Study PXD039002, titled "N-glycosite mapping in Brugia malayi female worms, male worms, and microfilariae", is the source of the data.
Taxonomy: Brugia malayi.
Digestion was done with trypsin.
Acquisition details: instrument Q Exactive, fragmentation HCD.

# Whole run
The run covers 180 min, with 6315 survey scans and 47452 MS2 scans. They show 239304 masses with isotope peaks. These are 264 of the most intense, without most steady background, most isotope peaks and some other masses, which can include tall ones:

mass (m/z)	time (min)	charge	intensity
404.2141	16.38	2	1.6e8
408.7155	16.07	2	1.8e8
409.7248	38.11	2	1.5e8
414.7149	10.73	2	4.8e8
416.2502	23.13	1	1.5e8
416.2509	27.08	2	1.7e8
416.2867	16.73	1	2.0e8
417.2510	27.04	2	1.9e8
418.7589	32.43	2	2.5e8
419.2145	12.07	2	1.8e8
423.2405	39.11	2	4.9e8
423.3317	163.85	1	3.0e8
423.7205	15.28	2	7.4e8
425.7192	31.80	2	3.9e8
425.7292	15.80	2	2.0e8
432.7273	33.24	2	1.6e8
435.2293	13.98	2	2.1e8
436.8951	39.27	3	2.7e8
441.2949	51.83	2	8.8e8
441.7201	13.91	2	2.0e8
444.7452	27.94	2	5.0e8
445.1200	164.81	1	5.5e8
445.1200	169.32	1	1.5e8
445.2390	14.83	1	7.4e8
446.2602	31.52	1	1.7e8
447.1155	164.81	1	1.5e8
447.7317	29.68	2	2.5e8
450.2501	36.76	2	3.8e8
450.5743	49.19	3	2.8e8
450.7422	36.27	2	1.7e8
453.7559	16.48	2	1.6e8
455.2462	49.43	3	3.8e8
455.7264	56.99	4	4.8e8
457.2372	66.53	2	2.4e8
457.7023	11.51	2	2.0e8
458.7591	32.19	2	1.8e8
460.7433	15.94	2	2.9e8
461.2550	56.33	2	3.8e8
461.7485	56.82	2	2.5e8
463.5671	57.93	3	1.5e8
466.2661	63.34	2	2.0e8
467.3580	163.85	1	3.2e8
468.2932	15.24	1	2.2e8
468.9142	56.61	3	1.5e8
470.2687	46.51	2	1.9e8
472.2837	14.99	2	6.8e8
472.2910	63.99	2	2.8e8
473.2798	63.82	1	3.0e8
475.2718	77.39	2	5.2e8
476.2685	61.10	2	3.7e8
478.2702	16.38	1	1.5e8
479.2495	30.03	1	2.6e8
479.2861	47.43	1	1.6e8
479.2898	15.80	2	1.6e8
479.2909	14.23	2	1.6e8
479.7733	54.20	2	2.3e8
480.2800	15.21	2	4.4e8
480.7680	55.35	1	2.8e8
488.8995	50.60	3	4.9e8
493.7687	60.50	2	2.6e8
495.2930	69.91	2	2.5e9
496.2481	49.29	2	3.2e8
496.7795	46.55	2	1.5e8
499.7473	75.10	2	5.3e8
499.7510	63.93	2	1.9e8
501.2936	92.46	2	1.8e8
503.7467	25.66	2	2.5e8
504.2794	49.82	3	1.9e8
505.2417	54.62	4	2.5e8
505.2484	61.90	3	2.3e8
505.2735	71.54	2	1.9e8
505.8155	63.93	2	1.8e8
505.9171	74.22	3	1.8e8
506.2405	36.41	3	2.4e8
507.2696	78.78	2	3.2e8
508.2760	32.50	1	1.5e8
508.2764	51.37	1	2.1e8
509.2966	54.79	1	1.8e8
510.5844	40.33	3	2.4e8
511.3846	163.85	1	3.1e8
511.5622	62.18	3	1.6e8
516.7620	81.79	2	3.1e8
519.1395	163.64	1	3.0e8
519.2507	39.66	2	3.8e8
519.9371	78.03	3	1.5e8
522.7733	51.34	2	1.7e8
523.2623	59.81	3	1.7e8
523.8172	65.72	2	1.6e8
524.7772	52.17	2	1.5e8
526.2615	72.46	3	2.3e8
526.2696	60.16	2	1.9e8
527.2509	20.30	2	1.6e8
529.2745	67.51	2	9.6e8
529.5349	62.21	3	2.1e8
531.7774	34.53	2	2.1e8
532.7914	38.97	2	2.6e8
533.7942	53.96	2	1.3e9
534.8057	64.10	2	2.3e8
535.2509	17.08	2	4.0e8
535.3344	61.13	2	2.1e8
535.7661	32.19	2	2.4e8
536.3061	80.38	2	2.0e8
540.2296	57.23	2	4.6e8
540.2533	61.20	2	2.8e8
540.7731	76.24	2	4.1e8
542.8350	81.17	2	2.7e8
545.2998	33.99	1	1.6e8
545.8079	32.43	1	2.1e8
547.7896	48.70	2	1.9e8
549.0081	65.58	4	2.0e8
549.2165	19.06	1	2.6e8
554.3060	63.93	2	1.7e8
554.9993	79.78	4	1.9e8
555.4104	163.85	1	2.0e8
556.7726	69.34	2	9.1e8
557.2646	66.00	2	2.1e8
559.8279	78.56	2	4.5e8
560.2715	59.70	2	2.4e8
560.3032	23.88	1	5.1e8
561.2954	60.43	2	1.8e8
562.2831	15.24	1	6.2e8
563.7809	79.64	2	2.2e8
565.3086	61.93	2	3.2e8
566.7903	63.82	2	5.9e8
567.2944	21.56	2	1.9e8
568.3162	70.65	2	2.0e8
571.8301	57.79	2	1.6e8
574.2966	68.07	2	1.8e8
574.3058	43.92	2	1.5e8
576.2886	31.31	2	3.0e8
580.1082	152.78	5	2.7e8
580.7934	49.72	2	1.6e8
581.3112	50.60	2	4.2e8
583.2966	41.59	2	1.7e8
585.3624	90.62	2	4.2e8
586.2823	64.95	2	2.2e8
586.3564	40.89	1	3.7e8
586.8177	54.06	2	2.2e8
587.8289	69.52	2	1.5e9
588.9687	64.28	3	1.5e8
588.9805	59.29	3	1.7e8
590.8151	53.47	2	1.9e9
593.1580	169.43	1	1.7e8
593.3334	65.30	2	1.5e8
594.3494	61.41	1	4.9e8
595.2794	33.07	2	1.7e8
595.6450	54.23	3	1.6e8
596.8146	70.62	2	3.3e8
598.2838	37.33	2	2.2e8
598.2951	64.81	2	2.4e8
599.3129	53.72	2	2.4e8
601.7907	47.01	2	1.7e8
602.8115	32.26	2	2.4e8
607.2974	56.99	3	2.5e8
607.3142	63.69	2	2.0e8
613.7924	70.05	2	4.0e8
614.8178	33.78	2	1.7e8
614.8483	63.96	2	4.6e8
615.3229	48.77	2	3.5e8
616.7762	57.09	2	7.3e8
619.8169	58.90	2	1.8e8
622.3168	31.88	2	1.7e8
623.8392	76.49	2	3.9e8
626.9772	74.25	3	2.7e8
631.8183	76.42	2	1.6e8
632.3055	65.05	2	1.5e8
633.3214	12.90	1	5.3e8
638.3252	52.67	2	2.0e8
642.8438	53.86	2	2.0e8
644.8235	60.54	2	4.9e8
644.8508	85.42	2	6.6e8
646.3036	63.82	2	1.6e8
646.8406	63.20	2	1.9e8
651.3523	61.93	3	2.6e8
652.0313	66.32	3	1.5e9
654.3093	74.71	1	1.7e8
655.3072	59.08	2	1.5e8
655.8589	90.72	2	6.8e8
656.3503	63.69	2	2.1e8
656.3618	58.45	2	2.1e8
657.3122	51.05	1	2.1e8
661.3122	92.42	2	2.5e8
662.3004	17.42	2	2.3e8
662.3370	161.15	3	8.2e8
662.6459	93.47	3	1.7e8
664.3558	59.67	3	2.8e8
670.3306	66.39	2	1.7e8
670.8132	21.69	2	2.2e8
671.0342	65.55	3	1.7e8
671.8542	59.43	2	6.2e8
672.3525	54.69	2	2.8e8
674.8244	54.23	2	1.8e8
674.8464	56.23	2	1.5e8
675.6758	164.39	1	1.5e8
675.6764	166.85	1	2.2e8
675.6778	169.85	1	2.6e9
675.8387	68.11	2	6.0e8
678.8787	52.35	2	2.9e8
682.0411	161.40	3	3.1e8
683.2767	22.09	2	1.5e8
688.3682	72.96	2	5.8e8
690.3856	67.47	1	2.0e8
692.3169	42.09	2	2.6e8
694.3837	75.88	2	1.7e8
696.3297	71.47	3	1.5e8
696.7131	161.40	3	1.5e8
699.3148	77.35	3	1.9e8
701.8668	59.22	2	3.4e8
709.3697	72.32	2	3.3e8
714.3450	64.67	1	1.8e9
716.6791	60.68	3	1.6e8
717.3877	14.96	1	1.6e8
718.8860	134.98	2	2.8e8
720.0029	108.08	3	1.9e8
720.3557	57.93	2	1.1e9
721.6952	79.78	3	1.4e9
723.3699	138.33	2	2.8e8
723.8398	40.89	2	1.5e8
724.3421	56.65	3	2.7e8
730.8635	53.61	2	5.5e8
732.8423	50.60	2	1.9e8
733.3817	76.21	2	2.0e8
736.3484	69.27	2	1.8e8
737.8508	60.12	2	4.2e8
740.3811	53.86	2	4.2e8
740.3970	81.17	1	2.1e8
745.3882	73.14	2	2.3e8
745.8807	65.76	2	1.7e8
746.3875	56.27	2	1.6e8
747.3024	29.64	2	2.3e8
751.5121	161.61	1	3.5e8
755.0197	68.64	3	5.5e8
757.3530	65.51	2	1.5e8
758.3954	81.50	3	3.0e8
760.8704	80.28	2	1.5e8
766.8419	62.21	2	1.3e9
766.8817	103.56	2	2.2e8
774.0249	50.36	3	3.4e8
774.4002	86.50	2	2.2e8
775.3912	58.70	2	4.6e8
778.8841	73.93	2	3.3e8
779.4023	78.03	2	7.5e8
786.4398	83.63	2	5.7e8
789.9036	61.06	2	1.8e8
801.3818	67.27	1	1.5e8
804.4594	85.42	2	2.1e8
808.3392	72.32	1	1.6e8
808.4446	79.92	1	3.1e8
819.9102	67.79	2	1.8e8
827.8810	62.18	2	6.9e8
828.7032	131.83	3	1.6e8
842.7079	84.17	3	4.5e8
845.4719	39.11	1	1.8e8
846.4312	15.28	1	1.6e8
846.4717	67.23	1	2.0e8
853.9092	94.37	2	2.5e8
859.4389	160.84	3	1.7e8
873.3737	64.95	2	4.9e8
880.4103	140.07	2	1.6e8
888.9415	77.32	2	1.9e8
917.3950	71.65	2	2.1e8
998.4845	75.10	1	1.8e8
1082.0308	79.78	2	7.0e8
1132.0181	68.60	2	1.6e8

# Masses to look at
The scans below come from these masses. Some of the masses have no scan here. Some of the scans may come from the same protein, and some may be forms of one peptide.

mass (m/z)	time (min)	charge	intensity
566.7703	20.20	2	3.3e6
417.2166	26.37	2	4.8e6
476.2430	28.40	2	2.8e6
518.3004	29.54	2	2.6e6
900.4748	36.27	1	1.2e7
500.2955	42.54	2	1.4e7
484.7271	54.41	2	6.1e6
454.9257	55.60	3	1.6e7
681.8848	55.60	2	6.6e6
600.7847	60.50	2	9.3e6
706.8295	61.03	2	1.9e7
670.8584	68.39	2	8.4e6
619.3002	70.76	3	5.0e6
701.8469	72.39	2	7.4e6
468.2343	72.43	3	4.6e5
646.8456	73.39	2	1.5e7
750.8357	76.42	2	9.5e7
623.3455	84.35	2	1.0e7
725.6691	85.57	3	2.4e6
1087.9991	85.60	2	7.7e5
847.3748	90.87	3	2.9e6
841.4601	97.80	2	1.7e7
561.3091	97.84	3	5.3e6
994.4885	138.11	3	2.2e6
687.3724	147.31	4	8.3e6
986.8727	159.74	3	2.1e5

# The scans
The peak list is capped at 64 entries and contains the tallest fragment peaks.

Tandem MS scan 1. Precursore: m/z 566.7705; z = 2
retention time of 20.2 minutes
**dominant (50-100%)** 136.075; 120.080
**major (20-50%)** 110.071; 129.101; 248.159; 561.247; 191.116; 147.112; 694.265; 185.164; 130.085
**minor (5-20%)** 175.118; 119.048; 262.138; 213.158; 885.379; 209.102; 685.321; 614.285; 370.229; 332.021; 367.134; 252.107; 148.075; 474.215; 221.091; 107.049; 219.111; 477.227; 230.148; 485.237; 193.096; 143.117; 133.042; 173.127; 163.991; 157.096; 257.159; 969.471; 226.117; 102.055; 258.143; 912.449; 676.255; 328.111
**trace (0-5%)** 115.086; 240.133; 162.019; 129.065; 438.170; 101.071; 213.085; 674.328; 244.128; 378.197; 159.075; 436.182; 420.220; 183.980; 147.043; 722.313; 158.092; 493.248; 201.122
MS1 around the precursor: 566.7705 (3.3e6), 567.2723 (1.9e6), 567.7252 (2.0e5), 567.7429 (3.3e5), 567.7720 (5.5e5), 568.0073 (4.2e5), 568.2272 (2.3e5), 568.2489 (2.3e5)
Marked peaks: y1 (147.112) | y2 (248.159) | y4 (477.227) | y5 (614.285) | y6 (685.321) | y9 (912.449) | y10 (969.471) | y10^2 (485.237) | b2 (221.091) | b9 (885.379) | y1-18 (129.101) | y1-17 (130.085) | y2-18 (230.148) | a2 (193.096) | internal HND (367.134) | internal AHND (438.170) | immonium H (110.071) | immonium Y (136.075)
Ranking:
1. YGGGLAHNDTK (confident, 99%)
Protein: Bm9837, isoform b (Bm9837, A0A4E9FLR2)

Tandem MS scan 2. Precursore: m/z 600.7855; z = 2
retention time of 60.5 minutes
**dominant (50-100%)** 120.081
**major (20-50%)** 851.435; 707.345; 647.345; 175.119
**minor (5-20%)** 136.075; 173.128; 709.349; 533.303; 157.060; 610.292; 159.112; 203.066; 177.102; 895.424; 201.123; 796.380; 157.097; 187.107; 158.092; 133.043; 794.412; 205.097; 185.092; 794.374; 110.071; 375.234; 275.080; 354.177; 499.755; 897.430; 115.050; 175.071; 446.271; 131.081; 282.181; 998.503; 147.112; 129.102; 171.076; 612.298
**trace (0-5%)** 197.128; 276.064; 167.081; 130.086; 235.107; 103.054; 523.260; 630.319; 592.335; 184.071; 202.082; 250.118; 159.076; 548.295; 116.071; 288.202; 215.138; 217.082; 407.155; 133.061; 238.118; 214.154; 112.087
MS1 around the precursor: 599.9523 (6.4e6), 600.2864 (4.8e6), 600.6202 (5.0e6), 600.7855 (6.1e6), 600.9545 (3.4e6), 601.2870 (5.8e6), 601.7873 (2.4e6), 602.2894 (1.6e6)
Marked peaks: y1 (175.119) | y2 (288.202) | y3 (375.234) | y4 (446.271) | y5 (533.303) | y6 (647.345) | y7 (794.412) | y8 (851.435) | y9 (998.503) | y9^2 (499.755) | b2 (203.066) | b4 (407.155) | y1-17 (158.092) | y6-17 (630.319) | a2 (175.071) | internal SA-28 (131.081) | internal SA (159.076) | internal SI-28 (173.128) | internal FG-28 (177.102) | internal NS-18 (184.071) | internal SI (201.123) | internal NS (202.082) | internal FG (205.097) | immonium R-17 (112.087) | immonium F (120.081)
Ranking:
1. SDFGFNSASIR (confident, 99%)
Protein: BMA-XBX-6 (Bma-xbx-6, A0A0H5S2V2)

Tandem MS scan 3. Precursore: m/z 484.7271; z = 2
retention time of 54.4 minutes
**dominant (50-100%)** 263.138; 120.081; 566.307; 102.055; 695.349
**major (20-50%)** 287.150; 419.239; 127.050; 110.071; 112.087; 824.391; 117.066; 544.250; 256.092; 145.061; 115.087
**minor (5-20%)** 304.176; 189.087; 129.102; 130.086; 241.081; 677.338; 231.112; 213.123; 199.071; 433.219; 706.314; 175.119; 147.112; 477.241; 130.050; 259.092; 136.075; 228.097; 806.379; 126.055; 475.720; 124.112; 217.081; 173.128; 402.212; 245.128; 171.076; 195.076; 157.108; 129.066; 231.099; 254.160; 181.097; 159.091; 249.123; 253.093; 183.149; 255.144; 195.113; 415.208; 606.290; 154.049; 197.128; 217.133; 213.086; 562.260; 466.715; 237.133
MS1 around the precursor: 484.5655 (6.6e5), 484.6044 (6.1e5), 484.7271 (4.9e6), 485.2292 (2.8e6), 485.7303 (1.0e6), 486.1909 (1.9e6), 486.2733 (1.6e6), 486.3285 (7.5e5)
Marked peaks: y2 (263.138) | y3 (419.239) | y4 (566.307) | y5 (695.349) | y6 (824.391) | b2 (145.061) | b6 (706.314) | y2-18 (245.128) | y3-17 (402.212) | y5-18 (677.338) | y6-18 (806.379) | b2-18 (127.050) | b3-18 (256.092) | a2 (117.066) | p-18^2 (475.720) | internal SE-28 (189.087) | internal SE-18 (199.071) | internal SE (217.081) | internal EE-28 (231.099) | internal EE-18 (241.081) | internal RP (254.160) | internal EE (259.092) | internal FR (304.176) | internal EFR-18 (415.208) | internal EFR (433.219) | internal EEFR (562.260) | immonium E (102.055) | immonium R-17 (112.087) | immonium F (120.081)
Ranking:
1. GSEEFRPF (confident, 99%)
Protein: Protein RER1 (Bma-rer-1, A0A0J9Y3U2)

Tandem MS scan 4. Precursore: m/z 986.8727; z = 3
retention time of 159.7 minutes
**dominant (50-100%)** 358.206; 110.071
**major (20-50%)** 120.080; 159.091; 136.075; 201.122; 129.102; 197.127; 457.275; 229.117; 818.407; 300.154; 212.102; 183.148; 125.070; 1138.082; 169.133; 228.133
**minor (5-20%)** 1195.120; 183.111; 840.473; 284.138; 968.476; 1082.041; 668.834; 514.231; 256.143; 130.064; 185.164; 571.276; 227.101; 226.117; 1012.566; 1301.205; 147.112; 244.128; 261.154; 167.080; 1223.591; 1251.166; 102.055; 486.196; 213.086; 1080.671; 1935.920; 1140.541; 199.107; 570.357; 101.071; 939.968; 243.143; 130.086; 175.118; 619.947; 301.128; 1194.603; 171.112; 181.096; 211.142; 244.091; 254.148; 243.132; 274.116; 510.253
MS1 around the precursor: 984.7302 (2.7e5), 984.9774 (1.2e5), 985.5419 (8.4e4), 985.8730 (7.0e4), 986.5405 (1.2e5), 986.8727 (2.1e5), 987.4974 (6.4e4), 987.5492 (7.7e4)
Marked peaks: y1 (147.112) | y2 (261.154) | y3 (358.206) | y4 (457.275) | y5 (570.357) | y10 (1080.671) | b2 (211.142) | b9 (1140.541) | b11^2 (668.834) | b14^2 (818.407) | b20^2 (1138.082) | b22^2 (1251.166) | y1-18 (129.102) | y1-17 (130.086) | y2-18 (243.143) | y2-17 (244.128) | a2 (183.148) | internal IAD (300.154) | internal PWSD (486.196) | immonium Q (101.071) | immonium E (102.055) | immonium H (110.071) | immonium Y (136.075) | immonium W (159.091)
Ranking:
1. IPWSDLYHQPVIADIEGLNLIIVPNK at M+1 (unlikely, 30%)
2. something else (likely, 70%)
Protein: Bm5678 (Bm5678, A0A0J9Y5L2), if the peptide is right

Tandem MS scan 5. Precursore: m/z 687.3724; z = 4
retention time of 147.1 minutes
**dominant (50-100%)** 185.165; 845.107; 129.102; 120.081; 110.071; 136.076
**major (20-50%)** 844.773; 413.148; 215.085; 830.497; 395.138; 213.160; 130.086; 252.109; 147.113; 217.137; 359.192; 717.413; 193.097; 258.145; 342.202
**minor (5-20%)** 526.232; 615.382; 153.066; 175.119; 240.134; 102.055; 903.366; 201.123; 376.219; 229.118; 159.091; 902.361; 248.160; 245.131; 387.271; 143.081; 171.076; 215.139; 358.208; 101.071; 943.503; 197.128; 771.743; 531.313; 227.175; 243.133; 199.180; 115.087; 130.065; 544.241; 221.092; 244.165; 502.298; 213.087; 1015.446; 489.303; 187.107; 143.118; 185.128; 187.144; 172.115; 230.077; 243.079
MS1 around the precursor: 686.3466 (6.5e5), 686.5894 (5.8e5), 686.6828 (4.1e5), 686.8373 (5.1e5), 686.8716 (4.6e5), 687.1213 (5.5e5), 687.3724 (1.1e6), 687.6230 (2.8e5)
Marked peaks: nothing assigned
Ranking: no reliable match

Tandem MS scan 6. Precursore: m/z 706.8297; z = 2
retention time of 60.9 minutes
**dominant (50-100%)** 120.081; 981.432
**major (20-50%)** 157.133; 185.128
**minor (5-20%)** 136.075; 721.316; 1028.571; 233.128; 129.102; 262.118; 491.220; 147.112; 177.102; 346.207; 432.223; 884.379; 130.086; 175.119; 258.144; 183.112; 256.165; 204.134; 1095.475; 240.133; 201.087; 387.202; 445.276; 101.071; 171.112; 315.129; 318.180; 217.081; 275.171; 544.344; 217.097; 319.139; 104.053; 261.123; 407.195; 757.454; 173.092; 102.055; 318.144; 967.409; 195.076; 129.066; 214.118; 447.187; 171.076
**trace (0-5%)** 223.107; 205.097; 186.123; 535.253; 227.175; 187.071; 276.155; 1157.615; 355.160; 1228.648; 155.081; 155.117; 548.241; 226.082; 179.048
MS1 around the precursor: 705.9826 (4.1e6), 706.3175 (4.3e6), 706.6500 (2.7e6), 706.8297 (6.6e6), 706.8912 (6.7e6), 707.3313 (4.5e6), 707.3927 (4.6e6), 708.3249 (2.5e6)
Marked peaks: y1 (147.112) | y2 (276.155) | y3 (407.195) | y4 (535.253) | y6 (721.316) | y7 (884.379) | y8 (981.432) | y8^2 (491.220) | y9 (1095.475) | y9^2 (548.241) | b2 (171.112) | b3 (318.180) | b4 (432.223) | y1-18 (129.102) | y1-17 (130.086) | y2-18 (258.144) | internal GF-28 (177.102) | internal GE (187.071) | internal GF (205.097) | internal PY-28 (233.128) | internal PY (261.123) | internal FN (262.118) | internal GEQ (315.129) | internal PYG (318.144) | internal GFN (319.139) | internal PYGE (447.187) | immonium Q (101.071) | immonium E (102.055) | immonium M (104.053) | immonium F (120.081) | immonium Y (136.075)
Ranking:
1. LGFNPYGEQMEK (confident, 99%)
Protein: Elongation factor Tu, mitochondrial (Bma-tufm-1, A0A4E9F3W6)

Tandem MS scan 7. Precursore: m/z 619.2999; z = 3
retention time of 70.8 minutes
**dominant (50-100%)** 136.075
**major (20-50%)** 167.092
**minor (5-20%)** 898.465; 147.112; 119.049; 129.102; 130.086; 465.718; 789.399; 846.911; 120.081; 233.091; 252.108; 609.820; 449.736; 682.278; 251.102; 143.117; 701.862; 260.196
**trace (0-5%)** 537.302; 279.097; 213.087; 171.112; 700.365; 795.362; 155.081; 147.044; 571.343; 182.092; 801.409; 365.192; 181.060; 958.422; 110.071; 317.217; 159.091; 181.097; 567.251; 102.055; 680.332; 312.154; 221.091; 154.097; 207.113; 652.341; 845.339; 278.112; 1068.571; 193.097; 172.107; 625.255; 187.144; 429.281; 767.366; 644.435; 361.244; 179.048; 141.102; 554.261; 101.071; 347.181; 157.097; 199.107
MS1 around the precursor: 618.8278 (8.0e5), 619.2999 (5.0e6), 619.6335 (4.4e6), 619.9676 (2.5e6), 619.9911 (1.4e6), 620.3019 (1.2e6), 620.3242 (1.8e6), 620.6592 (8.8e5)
Marked peaks: y1 (147.112) | y2 (260.196) | y3 (317.217) | y5 (537.302) | y6 (700.365) | y7 (801.409) | y8 (898.465) | y8^2 (449.736) | y10 (1068.571) | y14^2 (789.399) | y15^2 (846.911) | b2 (279.097) | b7 (845.339) | b8 (958.422) | y1-18 (129.102) | y1-17 (130.086) | a2 (251.102) | internal GI-28 (143.117) | internal GI (171.112) | internal PT-18 (181.097) | internal YG-28 (193.097) | internal PT (199.107) | internal YG (221.091) | internal H[Carbamidomethyl]G (252.108) | internal GYG (278.112) | internal IH[Carbamidomethyl]G (365.192) | immonium H (110.071) | immonium Y (136.075)
Ranking:
1. YDDSIH[Carbamidomethyl]GIPTYGYGIK (likely, 70%)
2. something else (unlikely, 30%)
Protein: Bm9837, isoform b (Bm9837, A0A4E9FLR2), if the peptide is right

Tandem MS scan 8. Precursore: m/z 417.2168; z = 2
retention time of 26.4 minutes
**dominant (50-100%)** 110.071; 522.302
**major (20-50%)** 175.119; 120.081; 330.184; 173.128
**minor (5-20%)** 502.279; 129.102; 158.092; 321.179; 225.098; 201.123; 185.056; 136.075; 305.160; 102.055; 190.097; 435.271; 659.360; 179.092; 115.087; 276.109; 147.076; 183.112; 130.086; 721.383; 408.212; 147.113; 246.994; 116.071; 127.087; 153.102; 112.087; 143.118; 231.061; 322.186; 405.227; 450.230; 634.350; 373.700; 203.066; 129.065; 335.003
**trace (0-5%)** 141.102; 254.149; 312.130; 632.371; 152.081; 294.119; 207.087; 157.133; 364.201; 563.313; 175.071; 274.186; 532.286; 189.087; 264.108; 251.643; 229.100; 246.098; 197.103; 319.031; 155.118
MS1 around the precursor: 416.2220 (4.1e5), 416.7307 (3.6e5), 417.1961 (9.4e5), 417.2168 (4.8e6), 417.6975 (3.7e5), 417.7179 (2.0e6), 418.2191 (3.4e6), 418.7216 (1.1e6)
Marked peaks: y1 (175.119) | y2 (322.186) | y3 (435.271) | y4 (522.302) | y5 (659.360) | y5^2 (330.184) | y6^2 (373.700) | b2 (175.071) | b3 (312.130) | y1-17 (158.092) | y2-17 (305.160) | y5-18^2 (321.179) | b3-18 (294.119) | a2 (147.076) | p-18^2 (408.212) | internal SL-28 (173.128) | internal SL-18 (183.112) | internal SH-28 (197.103) | internal SL (201.123) | internal SH-18 (207.087) | internal SH (225.098) | immonium H (110.071) | immonium R-17 (112.087) | immonium F (120.081)
Ranking:
1. SSHSLFR (confident, 99%)
Protein: Bm9837, isoform b (Bm9837, A0A4E9FLR2)

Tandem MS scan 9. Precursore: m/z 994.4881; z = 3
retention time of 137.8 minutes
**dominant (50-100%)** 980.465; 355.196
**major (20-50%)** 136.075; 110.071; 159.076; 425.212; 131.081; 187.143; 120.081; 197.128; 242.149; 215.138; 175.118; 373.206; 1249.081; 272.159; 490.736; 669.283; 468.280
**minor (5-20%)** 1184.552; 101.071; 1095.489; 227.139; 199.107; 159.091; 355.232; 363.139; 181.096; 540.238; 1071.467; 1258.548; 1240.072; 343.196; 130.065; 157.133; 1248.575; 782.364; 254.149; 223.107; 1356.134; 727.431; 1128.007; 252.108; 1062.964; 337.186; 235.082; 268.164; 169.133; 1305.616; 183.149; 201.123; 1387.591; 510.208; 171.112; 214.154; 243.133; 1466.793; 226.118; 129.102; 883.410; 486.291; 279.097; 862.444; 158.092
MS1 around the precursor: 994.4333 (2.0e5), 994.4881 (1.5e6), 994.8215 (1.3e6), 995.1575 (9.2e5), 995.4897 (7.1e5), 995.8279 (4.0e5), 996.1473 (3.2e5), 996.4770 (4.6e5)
Marked peaks: y1 (175.118) | y3 (425.212) | y4 (540.238) | y5 (669.283) | y6 (782.364) | y7 (883.410) | y8 (980.465) | y8^2 (490.736) | y9 (1095.489) | y10 (1258.548) | y11 (1387.591) | y17^2 (1071.467) | y18^2 (1128.007) | y19^2 (1184.552) | y20^2 (1248.575) | b2 (159.076) | b3 (272.159) | b4 (373.206) | b5 (486.291) | b7 (727.431) | b15^2 (862.444) | y1-17 (158.092) | y17-17^2 (1062.964) | y20-17^2 (1240.072) | b3-18 (254.149) | b4-18 (355.196) | b5-18 (468.280) | a2 (131.081) | internal PT-28 (171.112) | internal PT-18 (181.096) | internal LT-28 (187.143) | internal LT-18 (197.128) | internal PT (199.107) | internal IQ-28 (214.154) | internal LT (215.138) | internal IQ (242.149) | internal IE (243.133) | internal NH (252.108) | internal YD (279.097) | internal TIQ (343.196) | internal IQL (355.232) | immonium Q (101.071) | immonium H (110.071) | immonium F (120.081) | immonium Y (136.075) | y20^2 isotope (1249.081)
Ranking:
1. SALTIQLIQNHFVEEYDPTIEDSYR (confident, 99%)
Protein: small monomeric GTPase (bma-let-60, A0A0K0J2J0)

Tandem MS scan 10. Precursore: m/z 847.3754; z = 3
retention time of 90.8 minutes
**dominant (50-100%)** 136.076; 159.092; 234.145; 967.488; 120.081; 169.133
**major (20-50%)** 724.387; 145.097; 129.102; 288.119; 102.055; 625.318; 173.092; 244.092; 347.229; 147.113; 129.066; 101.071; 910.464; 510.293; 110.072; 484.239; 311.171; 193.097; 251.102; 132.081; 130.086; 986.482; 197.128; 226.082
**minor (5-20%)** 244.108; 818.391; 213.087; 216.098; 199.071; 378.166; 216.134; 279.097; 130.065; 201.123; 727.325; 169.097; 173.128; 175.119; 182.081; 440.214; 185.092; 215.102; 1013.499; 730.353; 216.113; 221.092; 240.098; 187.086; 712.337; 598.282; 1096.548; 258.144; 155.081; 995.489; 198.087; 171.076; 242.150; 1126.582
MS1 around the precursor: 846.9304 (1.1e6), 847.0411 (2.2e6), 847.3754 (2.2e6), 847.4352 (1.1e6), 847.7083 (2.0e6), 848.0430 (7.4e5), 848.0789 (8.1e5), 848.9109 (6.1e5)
Marked peaks: y1 (147.113) | y2 (234.145) | y3 (347.229) | y4 (510.293) | y5 (625.318) | y6 (724.387) | y7 (910.464) | y8 (967.488) | b2 (173.092) | b3 (288.119) | b5 (484.239) | b6 (598.282) | b7 (727.325) | y1-18 (129.102) | y1-17 (130.086) | y2-18 (216.134) | b2-18 (155.081) | a2 (145.097) | internal PV-28 (169.133) | internal LS-28 (173.128) | internal DP-28 (185.092) | internal PV (197.128) | internal LS (201.123) | internal DP (213.087) | internal VD (215.102) | internal NE-28 (216.098) | internal GW-28 (216.113) | internal NE-18 (226.082) | internal NE (244.092) | internal GW (244.108) | internal DY-28 (251.102) | internal DY (279.097) | internal PVN (311.171) | internal VDY (378.166) | internal PVNE (440.214) | immonium Q (101.071) | immonium E (102.055) | immonium Y (136.076) | immonium W (159.092)
Ranking:
1. TADPVNENEDTEEQGWVDYLSK at M+1 (confident, 98%)
Protein: BMA-ATG-18 (bma-atg-18.1, A0A0H5S3V5)

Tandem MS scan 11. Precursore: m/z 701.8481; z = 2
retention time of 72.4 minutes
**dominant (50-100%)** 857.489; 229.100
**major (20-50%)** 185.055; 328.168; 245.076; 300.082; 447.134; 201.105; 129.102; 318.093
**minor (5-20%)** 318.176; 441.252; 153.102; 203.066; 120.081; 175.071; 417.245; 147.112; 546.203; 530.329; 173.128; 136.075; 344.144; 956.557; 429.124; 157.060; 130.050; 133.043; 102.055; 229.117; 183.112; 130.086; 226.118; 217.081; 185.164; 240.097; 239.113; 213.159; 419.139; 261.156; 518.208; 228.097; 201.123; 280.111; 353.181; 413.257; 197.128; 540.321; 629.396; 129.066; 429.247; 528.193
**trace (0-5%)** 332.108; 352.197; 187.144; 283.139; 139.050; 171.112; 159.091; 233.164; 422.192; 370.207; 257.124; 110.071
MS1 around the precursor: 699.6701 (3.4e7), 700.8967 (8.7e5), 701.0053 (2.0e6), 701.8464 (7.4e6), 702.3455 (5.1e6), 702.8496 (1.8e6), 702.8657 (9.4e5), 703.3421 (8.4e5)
Marked peaks: y1 (147.112) | y2 (261.156) | y3 (318.176) | y4 (417.245) | y5 (530.329) | y6 (629.396) | y8 (857.489) | y8^2 (429.247) | y9 (956.557) | b2 (203.066) | b3 (318.093) | b4 (447.134) | b5 (546.203) | y1-18 (129.102) | y1-17 (130.086) | b2-18 (185.055) | b3-18 (300.082) | b4-18 (429.124) | b5-18 (528.193) | a2 (175.071) | a4 (419.139) | a5 (518.208) | internal VL-28 (185.164) | internal VP (197.128) | internal PM-28 (201.105) | internal EV-28 (201.123) | internal VL (213.159) | internal DE-28 (217.081) | internal PM (229.100) | internal EV (229.117) | internal DE (245.076) | internal VPM (328.168) | internal SDE (332.108) | internal DEV (344.144) | internal PMVL (441.252) | internal PMVLV (540.321) | immonium E (102.055)
Ranking:
1. DSDEVPMVLVGNK (probable, 90%)
2. DSEDVPMVLVGNK (unlikely, 10%)
The fragments do not clearly separate these candidates.
Protein: small monomeric GTPase (bma-let-60, A0A0K0J2J0)

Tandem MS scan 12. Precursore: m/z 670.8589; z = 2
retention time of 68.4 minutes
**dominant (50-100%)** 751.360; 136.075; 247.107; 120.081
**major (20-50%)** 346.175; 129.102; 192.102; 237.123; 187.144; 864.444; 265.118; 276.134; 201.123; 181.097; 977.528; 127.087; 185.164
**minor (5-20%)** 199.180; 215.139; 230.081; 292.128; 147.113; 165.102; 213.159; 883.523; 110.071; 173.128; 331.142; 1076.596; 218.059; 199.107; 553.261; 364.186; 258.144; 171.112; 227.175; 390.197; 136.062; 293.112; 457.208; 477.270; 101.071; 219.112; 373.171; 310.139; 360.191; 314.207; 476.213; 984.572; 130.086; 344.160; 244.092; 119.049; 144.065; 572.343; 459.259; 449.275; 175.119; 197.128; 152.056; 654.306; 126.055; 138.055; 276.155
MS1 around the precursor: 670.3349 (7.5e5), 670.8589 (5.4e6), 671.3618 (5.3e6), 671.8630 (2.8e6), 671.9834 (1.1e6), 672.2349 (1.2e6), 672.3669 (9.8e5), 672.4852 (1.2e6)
Marked peaks: y1 (147.113) | y2 (276.155) | y3 (390.197) | y4 (553.261) | y5 (654.306) | y6 (751.360) | y7 (864.444) | y8 (977.528) | y9 (1076.596) | b2 (265.118) | b3 (364.186) | b4 (477.270) | y1-18 (129.102) | y1-17 (130.086) | y2-18 (258.144) | y3-17 (373.171) | b2-18 (247.107) | b3-18 (346.175) | b4-18 (459.259) | b5-18 (572.343) | a2 (237.123) | a4 (449.275) | internal PT-28 (171.112) | internal TV-28 (173.128) | internal PT-18 (181.097) | internal VL-28 (185.164) | internal PT (199.107) | internal LL-28 (199.180) | internal TV (201.123) | internal VL (213.159) | internal LL (227.175) | internal NE (244.092) | internal TVL (314.207) | internal PTYN (476.213) | immonium Y (136.075)
Ranking:
1. YTVLLPTYNEK (confident, 99%)
Protein: Dolichol-phosphate mannosyltransferase subunit 1 (bma-dpm-1, A0A0J9Y5J9)

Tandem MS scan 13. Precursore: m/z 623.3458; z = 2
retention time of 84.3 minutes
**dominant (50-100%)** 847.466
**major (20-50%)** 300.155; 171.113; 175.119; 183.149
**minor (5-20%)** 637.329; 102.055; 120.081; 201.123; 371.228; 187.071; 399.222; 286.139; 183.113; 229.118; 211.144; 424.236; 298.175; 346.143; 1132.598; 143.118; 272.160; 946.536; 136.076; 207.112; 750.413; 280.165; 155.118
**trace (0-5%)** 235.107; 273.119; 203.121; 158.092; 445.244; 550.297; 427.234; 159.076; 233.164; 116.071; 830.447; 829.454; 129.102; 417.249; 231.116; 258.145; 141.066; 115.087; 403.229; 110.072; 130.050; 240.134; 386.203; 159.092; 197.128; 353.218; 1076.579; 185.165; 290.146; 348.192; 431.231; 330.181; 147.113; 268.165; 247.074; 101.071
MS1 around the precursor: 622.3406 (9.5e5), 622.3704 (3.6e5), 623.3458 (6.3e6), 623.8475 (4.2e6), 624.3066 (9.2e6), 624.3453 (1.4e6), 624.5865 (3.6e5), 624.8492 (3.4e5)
Marked peaks: y1 (175.119) | y2 (290.146) | y3 (403.229) | y4 (550.297) | y5 (637.329) | y6 (750.413) | y7 (847.466) | y7^2 (424.236) | y8 (946.536) | y10 (1132.598) | b2 (171.113) | b3 (300.155) | b4 (399.222) | y1-17 (158.092) | y2-17 (273.119) | y3-17 (386.203) | y7-18 (829.454) | y7-17 (830.447) | a2 (143.118) | a3 (272.160) | a4 (371.228) | internal GE-28 (159.076) | internal IS-18 (183.113) | internal PI-28 (183.149) | internal GE (187.071) | internal VP (197.128) | internal IS (201.123) | internal SF-28 (207.112) | internal PI (211.144) | internal EV (229.118) | internal SF (235.107) | internal PIS-18 (280.165) | internal GEV (286.139) | internal PIS (298.175) | internal ISF-18 (330.181) | internal ISF (348.192) | internal PISF (445.244) | immonium E (102.055) | immonium F (120.081)
Ranking:
1. IGEVPISFIDR (confident, 99%)
Protein: Dolichol-phosphate mannosyltransferase subunit 1 (bma-dpm-1, A0A0J9Y5J9)

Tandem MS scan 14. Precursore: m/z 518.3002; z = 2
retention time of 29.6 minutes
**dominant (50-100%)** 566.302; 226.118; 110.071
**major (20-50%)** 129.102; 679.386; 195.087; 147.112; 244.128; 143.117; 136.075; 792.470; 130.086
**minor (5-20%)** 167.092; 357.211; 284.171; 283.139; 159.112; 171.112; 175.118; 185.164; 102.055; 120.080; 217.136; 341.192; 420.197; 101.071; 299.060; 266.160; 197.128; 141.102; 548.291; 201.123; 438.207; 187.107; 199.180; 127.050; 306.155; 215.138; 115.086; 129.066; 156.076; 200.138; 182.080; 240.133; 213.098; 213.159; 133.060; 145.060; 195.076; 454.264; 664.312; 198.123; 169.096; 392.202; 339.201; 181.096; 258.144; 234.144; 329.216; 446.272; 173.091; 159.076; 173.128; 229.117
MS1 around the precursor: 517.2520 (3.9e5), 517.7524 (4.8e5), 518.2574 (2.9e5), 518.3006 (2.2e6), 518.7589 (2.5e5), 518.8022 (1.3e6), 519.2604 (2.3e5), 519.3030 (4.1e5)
Marked peaks: y1 (147.112) | y2 (284.171) | y3 (341.192) | y5 (566.302) | y6 (679.386) | y7 (792.470) | y8^2 (446.272) | b2 (145.060) | b3 (244.128) | b4 (357.211) | y1-18 (129.102) | y1-17 (130.086) | y2-18 (266.160) | b2-18 (127.050) | b3-18 (226.118) | b4-18 (339.201) | a4 (329.216) | internal SV-28 (159.112) | internal GH-28 (167.092) | internal SV-18 (169.096) | internal VL-28 (185.164) | internal SV (187.107) | internal GH (195.087) | internal VL (213.159) | internal PQG (283.139) | internal PQGH (420.197) | immonium Q (101.071) | immonium H (110.071)
Ranking:
1. GSVLLPQGHK (confident, 99%)
Protein: Elongation factor Tu, mitochondrial (Bma-tufm-1, A0A4E9F3W6)

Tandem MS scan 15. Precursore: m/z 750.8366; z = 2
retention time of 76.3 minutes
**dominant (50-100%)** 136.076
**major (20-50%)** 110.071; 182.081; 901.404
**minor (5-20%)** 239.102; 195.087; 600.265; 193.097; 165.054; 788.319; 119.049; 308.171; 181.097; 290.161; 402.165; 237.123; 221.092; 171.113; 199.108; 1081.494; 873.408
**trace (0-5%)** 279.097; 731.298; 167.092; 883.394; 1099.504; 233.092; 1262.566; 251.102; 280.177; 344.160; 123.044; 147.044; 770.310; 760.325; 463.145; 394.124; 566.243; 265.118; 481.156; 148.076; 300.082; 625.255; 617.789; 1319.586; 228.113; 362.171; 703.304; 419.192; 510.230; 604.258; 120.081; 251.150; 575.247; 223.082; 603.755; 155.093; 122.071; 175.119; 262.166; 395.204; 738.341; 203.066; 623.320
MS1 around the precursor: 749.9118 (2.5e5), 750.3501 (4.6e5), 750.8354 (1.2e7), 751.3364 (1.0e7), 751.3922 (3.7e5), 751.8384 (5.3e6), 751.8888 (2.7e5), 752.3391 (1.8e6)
Marked peaks: y1 (182.081) | y2 (239.102) | y3 (402.165) | y5 (600.265) | b2 (279.097) | b3 (394.124) | b4 (481.156) | b6 (731.298) | b7 (788.319) | b8 (901.404) | b10 (1099.504) | b11 (1262.566) | b12 (1319.586) | y2-18 (221.092) | b4-18 (463.145) | b7-18 (770.310) | b8-18 (883.394) | b10-18 (1081.494) | a2 (251.102) | a6 (703.304) | a7 (760.325) | a8 (873.408) | internal HG-28 (167.092) | internal GI (171.113) | internal PT-18 (181.097) | internal HG (195.087) | internal PT (199.108) | internal DS (203.066) | internal TY-28 (237.123) | internal IH (251.150) | internal TY (265.118) | internal IHG (308.171) | internal PTY-18 (344.160) | internal PTY (362.171) | internal SIHG (395.204) | internal PTYG (419.192) | immonium H (110.071) | immonium Y (136.076)
Ranking:
1. YDDSIHGIPTYGY (confident, 99%)
Protein: Bm9837, isoform b (Bm9837, A0A4E9FLR2)

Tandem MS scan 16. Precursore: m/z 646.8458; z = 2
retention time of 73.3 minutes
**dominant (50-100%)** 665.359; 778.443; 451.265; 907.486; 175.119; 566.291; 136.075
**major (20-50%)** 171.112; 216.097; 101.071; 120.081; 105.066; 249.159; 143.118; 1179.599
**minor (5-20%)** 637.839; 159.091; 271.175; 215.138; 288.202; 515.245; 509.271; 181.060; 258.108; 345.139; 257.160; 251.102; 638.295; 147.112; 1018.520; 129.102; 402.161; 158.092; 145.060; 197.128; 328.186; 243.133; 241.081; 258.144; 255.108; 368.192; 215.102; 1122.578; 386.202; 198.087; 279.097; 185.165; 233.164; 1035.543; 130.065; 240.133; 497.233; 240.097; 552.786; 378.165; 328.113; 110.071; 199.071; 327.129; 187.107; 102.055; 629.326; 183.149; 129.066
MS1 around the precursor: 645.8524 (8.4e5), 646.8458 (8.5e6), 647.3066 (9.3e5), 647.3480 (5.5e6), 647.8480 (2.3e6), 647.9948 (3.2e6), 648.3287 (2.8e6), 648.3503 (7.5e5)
Marked peaks: y1 (175.119) | y2 (288.202) | y3 (451.265) | y4 (566.291) | y5 (665.359) | y6 (778.443) | y7 (907.486) | y8 (1035.543) | y9 (1122.578) | y10 (1179.599) | b2 (171.112) | b3 (258.144) | b4 (386.202) | b5 (515.245) | y1-17 (158.092) | y2-17 (271.175) | y8-17 (1018.520) | y8-18^2 (509.271) | y9-18^2 (552.786) | b3-18 (240.133) | b4-18 (368.192) | b5-18 (497.233) | a2 (143.118) | p-18^2 (637.839) | internal GS (145.060) | internal VD-28 (187.107) | internal SQ-18 (198.087) | internal VD (215.102) | internal EI-28 (215.138) | internal SQ (216.097) | internal QE-18 (240.097) | internal EI (243.133) | internal DY-28 (251.102) | internal QE (258.108) | internal DY (279.097) | internal SQE-18 (327.129) | internal IVD (328.186) | internal SQE (345.139) | internal VDY (378.165) | internal GSQE (402.161) | immonium Q (101.071) | immonium E (102.055) | immonium Y (136.075)
Ranking:
1. LGSQEIVDYIR (confident, 99%)
Protein: Dolichol-phosphate mannosyltransferase subunit 1 (bma-dpm-1, A0A0J9Y5J9)

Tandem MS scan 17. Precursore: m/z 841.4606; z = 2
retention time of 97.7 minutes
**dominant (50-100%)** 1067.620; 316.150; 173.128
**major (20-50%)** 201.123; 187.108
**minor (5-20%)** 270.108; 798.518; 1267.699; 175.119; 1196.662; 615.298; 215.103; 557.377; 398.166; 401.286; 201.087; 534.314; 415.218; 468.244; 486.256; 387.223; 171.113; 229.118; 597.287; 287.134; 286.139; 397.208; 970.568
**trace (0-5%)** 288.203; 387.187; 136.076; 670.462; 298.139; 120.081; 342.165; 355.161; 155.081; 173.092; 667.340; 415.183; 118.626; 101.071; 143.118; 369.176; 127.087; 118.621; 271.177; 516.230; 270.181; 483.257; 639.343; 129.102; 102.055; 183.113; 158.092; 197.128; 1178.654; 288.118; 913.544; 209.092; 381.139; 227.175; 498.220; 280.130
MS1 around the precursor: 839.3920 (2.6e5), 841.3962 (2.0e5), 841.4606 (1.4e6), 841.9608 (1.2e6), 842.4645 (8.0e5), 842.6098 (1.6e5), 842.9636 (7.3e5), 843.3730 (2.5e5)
Marked peaks: y1 (175.119) | y2 (288.203) | y3 (401.286) | y5 (557.377) | y6 (670.462) | y7 (798.518) | y8 (913.544) | y9 (970.568) | y10 (1067.620) | y10^2 (534.314) | y11 (1196.662) | y12 (1267.699) | b2 (201.123) | b3 (316.150) | b4 (415.218) | b5 (486.256) | b6 (615.298) | y1-17 (158.092) | y2-17 (271.177) | y11-18 (1178.654) | b2-18 (183.113) | b3-18 (298.139) | b4-18 (397.208) | b5-18 (468.244) | b6-18 (597.287) | a2 (173.128) | a4 (387.223) | internal PG-28 (127.087) | internal VA-28 (143.118) | internal PG (155.081) | internal VA (171.113) | internal AE-28 (173.092) | internal DV-28 (187.108) | internal AE (201.087) | internal DV (215.103) | internal LL (227.175) | internal LD (229.118) | internal PGD (270.108) | internal LGV (270.181) | internal DVA (286.139) | internal AEPG (355.161) | internal PGDQ (398.166) | internal DVAE (415.183) | immonium Q (101.071) | immonium E (102.055)
Ranking:
1. SLDVAEPGDQLGVLLR (confident, 99%)
Protein: Elongation factor Tu, mitochondrial (Bma-tufm-1, A0A4E9F3W6)

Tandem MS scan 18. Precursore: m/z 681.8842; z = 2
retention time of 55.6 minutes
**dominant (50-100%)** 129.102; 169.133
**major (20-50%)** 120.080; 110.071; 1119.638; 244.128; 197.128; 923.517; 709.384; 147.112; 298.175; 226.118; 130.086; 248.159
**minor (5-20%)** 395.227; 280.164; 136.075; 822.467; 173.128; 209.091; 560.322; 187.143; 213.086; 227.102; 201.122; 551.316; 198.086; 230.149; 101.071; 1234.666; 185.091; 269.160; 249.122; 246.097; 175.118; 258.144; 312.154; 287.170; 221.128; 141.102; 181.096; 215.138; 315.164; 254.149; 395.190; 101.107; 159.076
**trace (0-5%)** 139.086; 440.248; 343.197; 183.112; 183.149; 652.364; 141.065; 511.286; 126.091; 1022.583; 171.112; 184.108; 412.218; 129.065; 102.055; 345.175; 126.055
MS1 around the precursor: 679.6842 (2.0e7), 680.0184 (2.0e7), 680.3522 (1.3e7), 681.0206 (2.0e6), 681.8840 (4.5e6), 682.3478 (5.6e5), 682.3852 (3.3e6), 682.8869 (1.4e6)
Marked peaks: y1 (147.112) | y2 (248.159) | y3 (395.227) | y5 (551.316) | y6 (652.364) | y7 (709.384) | y8 (822.467) | y9 (923.517) | y10 (1022.583) | y11 (1119.638) | y11^2 (560.322) | y12 (1234.666) | b2 (244.128) | b4 (440.248) | y1-18 (129.102) | y1-17 (130.086) | y2-18 (230.149) | b2-18 (226.118) | b2-17 (227.102) | a1 (101.107) | internal GT-18 (141.065) | internal GT (159.076) | internal PV-28 (169.133) | internal IG (171.112) | internal VT-28 (173.128) | internal VT-18 (183.112) | internal DP-28 (185.091) | internal TI-28 (187.143) | internal PV (197.128) | internal VT (201.122) | internal DP (213.086) | internal TI (215.138) | internal FT-28 (221.128) | internal FT (249.122) | internal TGV (258.144) | internal PVT-18 (280.164) | internal PVT (298.175) | internal DPV (312.154) | internal GTGV (315.164) | immonium F (120.080)
Ranking:
1. KDPVTIGTGVFTK (confident, 99%)
Protein: Elongation factor Tu, mitochondrial (Bma-tufm-1, A0A4E9F3W6)

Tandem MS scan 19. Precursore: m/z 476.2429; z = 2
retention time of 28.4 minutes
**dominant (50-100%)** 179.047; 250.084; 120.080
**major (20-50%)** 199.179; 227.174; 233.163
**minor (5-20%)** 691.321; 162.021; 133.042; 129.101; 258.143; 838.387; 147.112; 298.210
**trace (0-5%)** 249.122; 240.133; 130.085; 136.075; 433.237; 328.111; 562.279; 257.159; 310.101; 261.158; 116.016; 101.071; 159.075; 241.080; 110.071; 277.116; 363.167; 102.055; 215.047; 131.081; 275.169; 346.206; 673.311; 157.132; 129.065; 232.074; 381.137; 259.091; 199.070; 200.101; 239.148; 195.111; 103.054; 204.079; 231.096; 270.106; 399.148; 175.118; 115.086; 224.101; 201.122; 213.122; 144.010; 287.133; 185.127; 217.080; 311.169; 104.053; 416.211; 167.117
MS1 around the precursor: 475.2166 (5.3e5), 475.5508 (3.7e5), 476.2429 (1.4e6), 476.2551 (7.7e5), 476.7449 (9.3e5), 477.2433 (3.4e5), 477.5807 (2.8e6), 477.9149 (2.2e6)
Marked peaks: y1 (147.112) | y2 (275.169) | y3 (346.206) | y4 (433.237) | y5 (562.279) | y6 (691.321) | y7 (838.387) | b2 (261.158) | y1-18 (129.101) | y1-17 (130.085) | y2-18 (257.159) | y2-17 (258.143) | y4-17 (416.211) | y6-18 (673.311) | a2 (233.163) | internal SAQ (287.133) | immonium Q (101.071) | immonium E (102.055) | immonium F (120.080)
Ranking:
1. LFEESAQK (confident, 99%)
Protein: Elongation factor Tu, mitochondrial (Bma-tufm-1, A0A4E9F3W6)

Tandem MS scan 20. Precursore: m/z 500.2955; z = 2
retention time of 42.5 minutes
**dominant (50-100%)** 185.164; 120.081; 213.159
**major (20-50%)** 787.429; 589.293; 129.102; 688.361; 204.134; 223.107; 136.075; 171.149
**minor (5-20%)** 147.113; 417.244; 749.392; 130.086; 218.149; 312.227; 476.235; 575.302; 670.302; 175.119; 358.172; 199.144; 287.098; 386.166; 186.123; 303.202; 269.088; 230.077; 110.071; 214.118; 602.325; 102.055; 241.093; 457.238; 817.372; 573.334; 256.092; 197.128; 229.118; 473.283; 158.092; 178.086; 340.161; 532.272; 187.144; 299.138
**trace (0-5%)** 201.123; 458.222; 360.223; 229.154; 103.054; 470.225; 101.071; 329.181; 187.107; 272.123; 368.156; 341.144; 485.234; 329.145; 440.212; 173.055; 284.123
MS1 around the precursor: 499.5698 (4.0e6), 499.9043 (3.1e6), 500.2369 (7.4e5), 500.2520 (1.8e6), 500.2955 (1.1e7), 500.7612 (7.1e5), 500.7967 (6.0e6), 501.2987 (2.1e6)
Marked peaks: y1 (147.113) | y2 (204.134) | y3 (303.202) | y4 (360.223) | y5 (417.244) | y6 (532.272) | y7 (589.293) | y8 (688.361) | y9 (787.429) | b2 (213.159) | b3 (312.227) | y1-18 (129.102) | y1-17 (130.086) | y2-18 (186.123) | y2-17 (187.107) | a2 (185.164) | internal VV-28 (171.149) | internal GD (173.055) | internal VV (199.144) | internal GGV (214.118) | internal GDG (230.077) | internal VGD (272.123) | internal GDGG (287.098) | internal VGDG (329.145)
Ranking:
1. LVVVGDGGVGK (confident, 99%)
Protein: small monomeric GTPase (bma-let-60, A0A0K0J2J0)

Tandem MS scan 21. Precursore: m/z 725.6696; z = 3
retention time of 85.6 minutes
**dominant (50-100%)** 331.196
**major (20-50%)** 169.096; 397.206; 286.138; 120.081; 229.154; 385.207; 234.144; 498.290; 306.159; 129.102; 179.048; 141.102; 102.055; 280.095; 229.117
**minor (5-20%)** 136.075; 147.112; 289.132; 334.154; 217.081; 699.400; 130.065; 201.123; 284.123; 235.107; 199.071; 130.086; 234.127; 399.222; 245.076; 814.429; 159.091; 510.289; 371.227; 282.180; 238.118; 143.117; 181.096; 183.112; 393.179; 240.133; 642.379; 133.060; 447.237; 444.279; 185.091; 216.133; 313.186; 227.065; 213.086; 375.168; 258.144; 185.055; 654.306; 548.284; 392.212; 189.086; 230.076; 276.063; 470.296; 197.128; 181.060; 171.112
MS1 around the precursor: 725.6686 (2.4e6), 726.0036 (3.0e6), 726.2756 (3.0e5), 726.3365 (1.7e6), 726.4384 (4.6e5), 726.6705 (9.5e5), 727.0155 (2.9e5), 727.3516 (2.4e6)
Marked peaks: y1 (147.112) | y2 (234.144) | y3 (331.196) | y4 (444.279) | y6 (642.379) | y7 (699.400) | y8 (814.429) | b2 (229.117) | b4 (397.206) | b5 (510.289) | y1-18 (129.102) | y1-17 (130.086) | y2-18 (216.133) | y3-18 (313.186) | a2 (201.123) | internal PAL (282.180) | internal DPA (284.123) | internal TLPS (399.222) | immonium E (102.055) | immonium F (120.081)
Ranking:
1. IDPALDFESEDEDGPTLPSK (confident, 99%)
Protein: Protein RER1 (Bma-rer-1, A0A0J9Y3U2)

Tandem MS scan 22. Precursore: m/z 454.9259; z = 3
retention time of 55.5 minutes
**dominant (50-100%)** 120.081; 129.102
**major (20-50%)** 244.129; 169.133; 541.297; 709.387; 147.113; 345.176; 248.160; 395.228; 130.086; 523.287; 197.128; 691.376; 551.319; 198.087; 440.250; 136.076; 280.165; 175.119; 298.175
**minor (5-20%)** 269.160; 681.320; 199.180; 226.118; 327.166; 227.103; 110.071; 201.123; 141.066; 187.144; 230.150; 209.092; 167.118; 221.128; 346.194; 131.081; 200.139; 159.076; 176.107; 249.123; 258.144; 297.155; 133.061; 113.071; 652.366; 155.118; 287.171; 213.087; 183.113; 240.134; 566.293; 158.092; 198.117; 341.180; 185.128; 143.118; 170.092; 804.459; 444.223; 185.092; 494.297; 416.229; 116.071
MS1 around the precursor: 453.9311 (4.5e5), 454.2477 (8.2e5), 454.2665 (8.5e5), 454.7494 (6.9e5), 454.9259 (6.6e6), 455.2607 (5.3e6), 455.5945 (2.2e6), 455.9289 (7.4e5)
The same neutral mass as scan 18, at another charge and at about the same time. Recurring here: that scan's b2, b4, y1, y2, y3, y5, y6 and y7.
Marked peaks: y1 (147.113) | y2 (248.160) | y3 (395.228) | y3^2 (198.117) | y4 (494.297) | y5 (551.319) | y6 (652.366) | y7 (709.387) | b2 (244.129) | b3 (341.180) | b4 (440.250) | b5 (541.297) | y1-18 (129.102) | y1-17 (130.086) | y2-18 (230.150) | y2-17^2 (116.071) | y7-18 (691.376) | y7-18^2 (346.194) | y8-18 (804.459) | b2-18 (226.118) | b2-17 (227.103) | b5-18 (523.287) | internal GT-28 (131.081) | internal GT-18 (141.066) | internal GT (159.076) | internal PV-28 (169.133) | internal VT-18 (183.113) | internal DP-28 (185.092) | internal PV (197.128) | internal VT (201.123) | internal DP (213.087) | internal FT-28 (221.128) | internal TGV-18 (240.134) | internal FT (249.123) | internal TGV (258.144) | internal PVT-18 (280.165) | internal PVT (298.175) | immonium F (120.081)
Ranking:
1. KDPVTIGTGVFTK (confident, 99%)
Protein: Elongation factor Tu, mitochondrial (Bma-tufm-1, A0A4E9F3W6)

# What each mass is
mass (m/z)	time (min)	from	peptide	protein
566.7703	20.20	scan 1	YGGGLAHNDTK	Bm9837, isoform b (A0A4E9FLR2)
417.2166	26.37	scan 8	SSHSLFR	Bm9837, isoform b (A0A4E9FLR2)
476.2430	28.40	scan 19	LFEESAQK	Bma-tufm-1
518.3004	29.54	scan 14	GSVLLPQGHK	Bma-tufm-1
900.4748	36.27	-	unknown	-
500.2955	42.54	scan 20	LVVVGDGGVGK	bma-let-60
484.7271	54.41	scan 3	GSEEFRPF	Bma-rer-1
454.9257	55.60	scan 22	KDPVTIGTGVFTK	Bma-tufm-1
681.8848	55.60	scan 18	KDPVTIGTGVFTK	Bma-tufm-1
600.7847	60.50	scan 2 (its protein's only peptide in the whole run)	SDFGFNSASIR	Bma-xbx-6 (rests on one peptide)
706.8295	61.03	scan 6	LGFNPYGEQMEK	Bma-tufm-1
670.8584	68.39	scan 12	YTVLLPTYNEK	bma-dpm-1
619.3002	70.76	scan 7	YDDSIH[Carbamidomethyl]GIPTYGYGIK (uncertain)	Bm9837, isoform b (A0A4E9FLR2), if the peptide is right
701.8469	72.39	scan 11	DSDEVPMVLVGNK	bma-let-60
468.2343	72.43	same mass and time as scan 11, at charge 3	DSDEVPMVLVGNK	bma-let-60
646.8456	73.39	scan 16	LGSQEIVDYIR	bma-dpm-1
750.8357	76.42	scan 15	YDDSIHGIPTYGY	Bm9837, isoform b (A0A4E9FLR2)
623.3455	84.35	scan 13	IGEVPISFIDR	bma-dpm-1
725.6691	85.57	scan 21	IDPALDFESEDEDGPTLPSK	Bma-rer-1
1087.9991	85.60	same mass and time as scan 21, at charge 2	IDPALDFESEDEDGPTLPSK	Bma-rer-1
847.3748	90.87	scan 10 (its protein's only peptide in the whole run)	TADPVNENEDTEEQGWVDYLSK at M+1	bma-atg-18.1 (rests on one peptide)
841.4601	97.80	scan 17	SLDVAEPGDQLGVLLR	Bma-tufm-1
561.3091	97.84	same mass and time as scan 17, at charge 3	SLDVAEPGDQLGVLLR	Bma-tufm-1
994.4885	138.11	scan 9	SALTIQLIQNHFVEEYDPTIEDSYR	bma-let-60
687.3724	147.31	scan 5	unknown	-
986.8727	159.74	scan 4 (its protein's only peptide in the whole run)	IPWSDLYHQPVIADIEGLNLIIVPNK at M+1 (only a guess)	Bm5678 (A0A0J9Y5L2), if the peptide is right (rests on one peptide)

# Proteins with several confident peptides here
- Scans 1, 8 and 15: 3 peptides of Bm9837, isoform b (Bm9837, A0A4E9FLR2). These scans cover residues 10-22, 107-117 and 141-147 of its 202 residues. Scan 7 may belong here too.
- Scans 3 and 21: 2 peptides of Protein RER1 (Bma-rer-1, A0A0J9Y3U2). These scans cover residues 83-110 of its 194 residues.
- Scans 6, 14, 17, 18, 19 and 22: 5 peptides of Elongation factor Tu, mitochondrial (Bma-tufm-1, A0A4E9F3W6). These scans cover residues 313-328, 338-347, 427-439, 465-476 and 495-502 of its 502 residues.
- Scans 9, 11 and 20: 3 peptides of small monomeric GTPase (bma-let-60, A0A0K0J2J0). These scans cover residues 6-41 and 105-117 of its 183 residues.
- Scans 12, 13 and 16: 3 peptides of Dolichol-phosphate mannosyltransferase subunit 1 (bma-dpm-1, A0A0J9Y5J9). These scans cover residues 10-20, 207-217 and 224-234 of its 243 residues.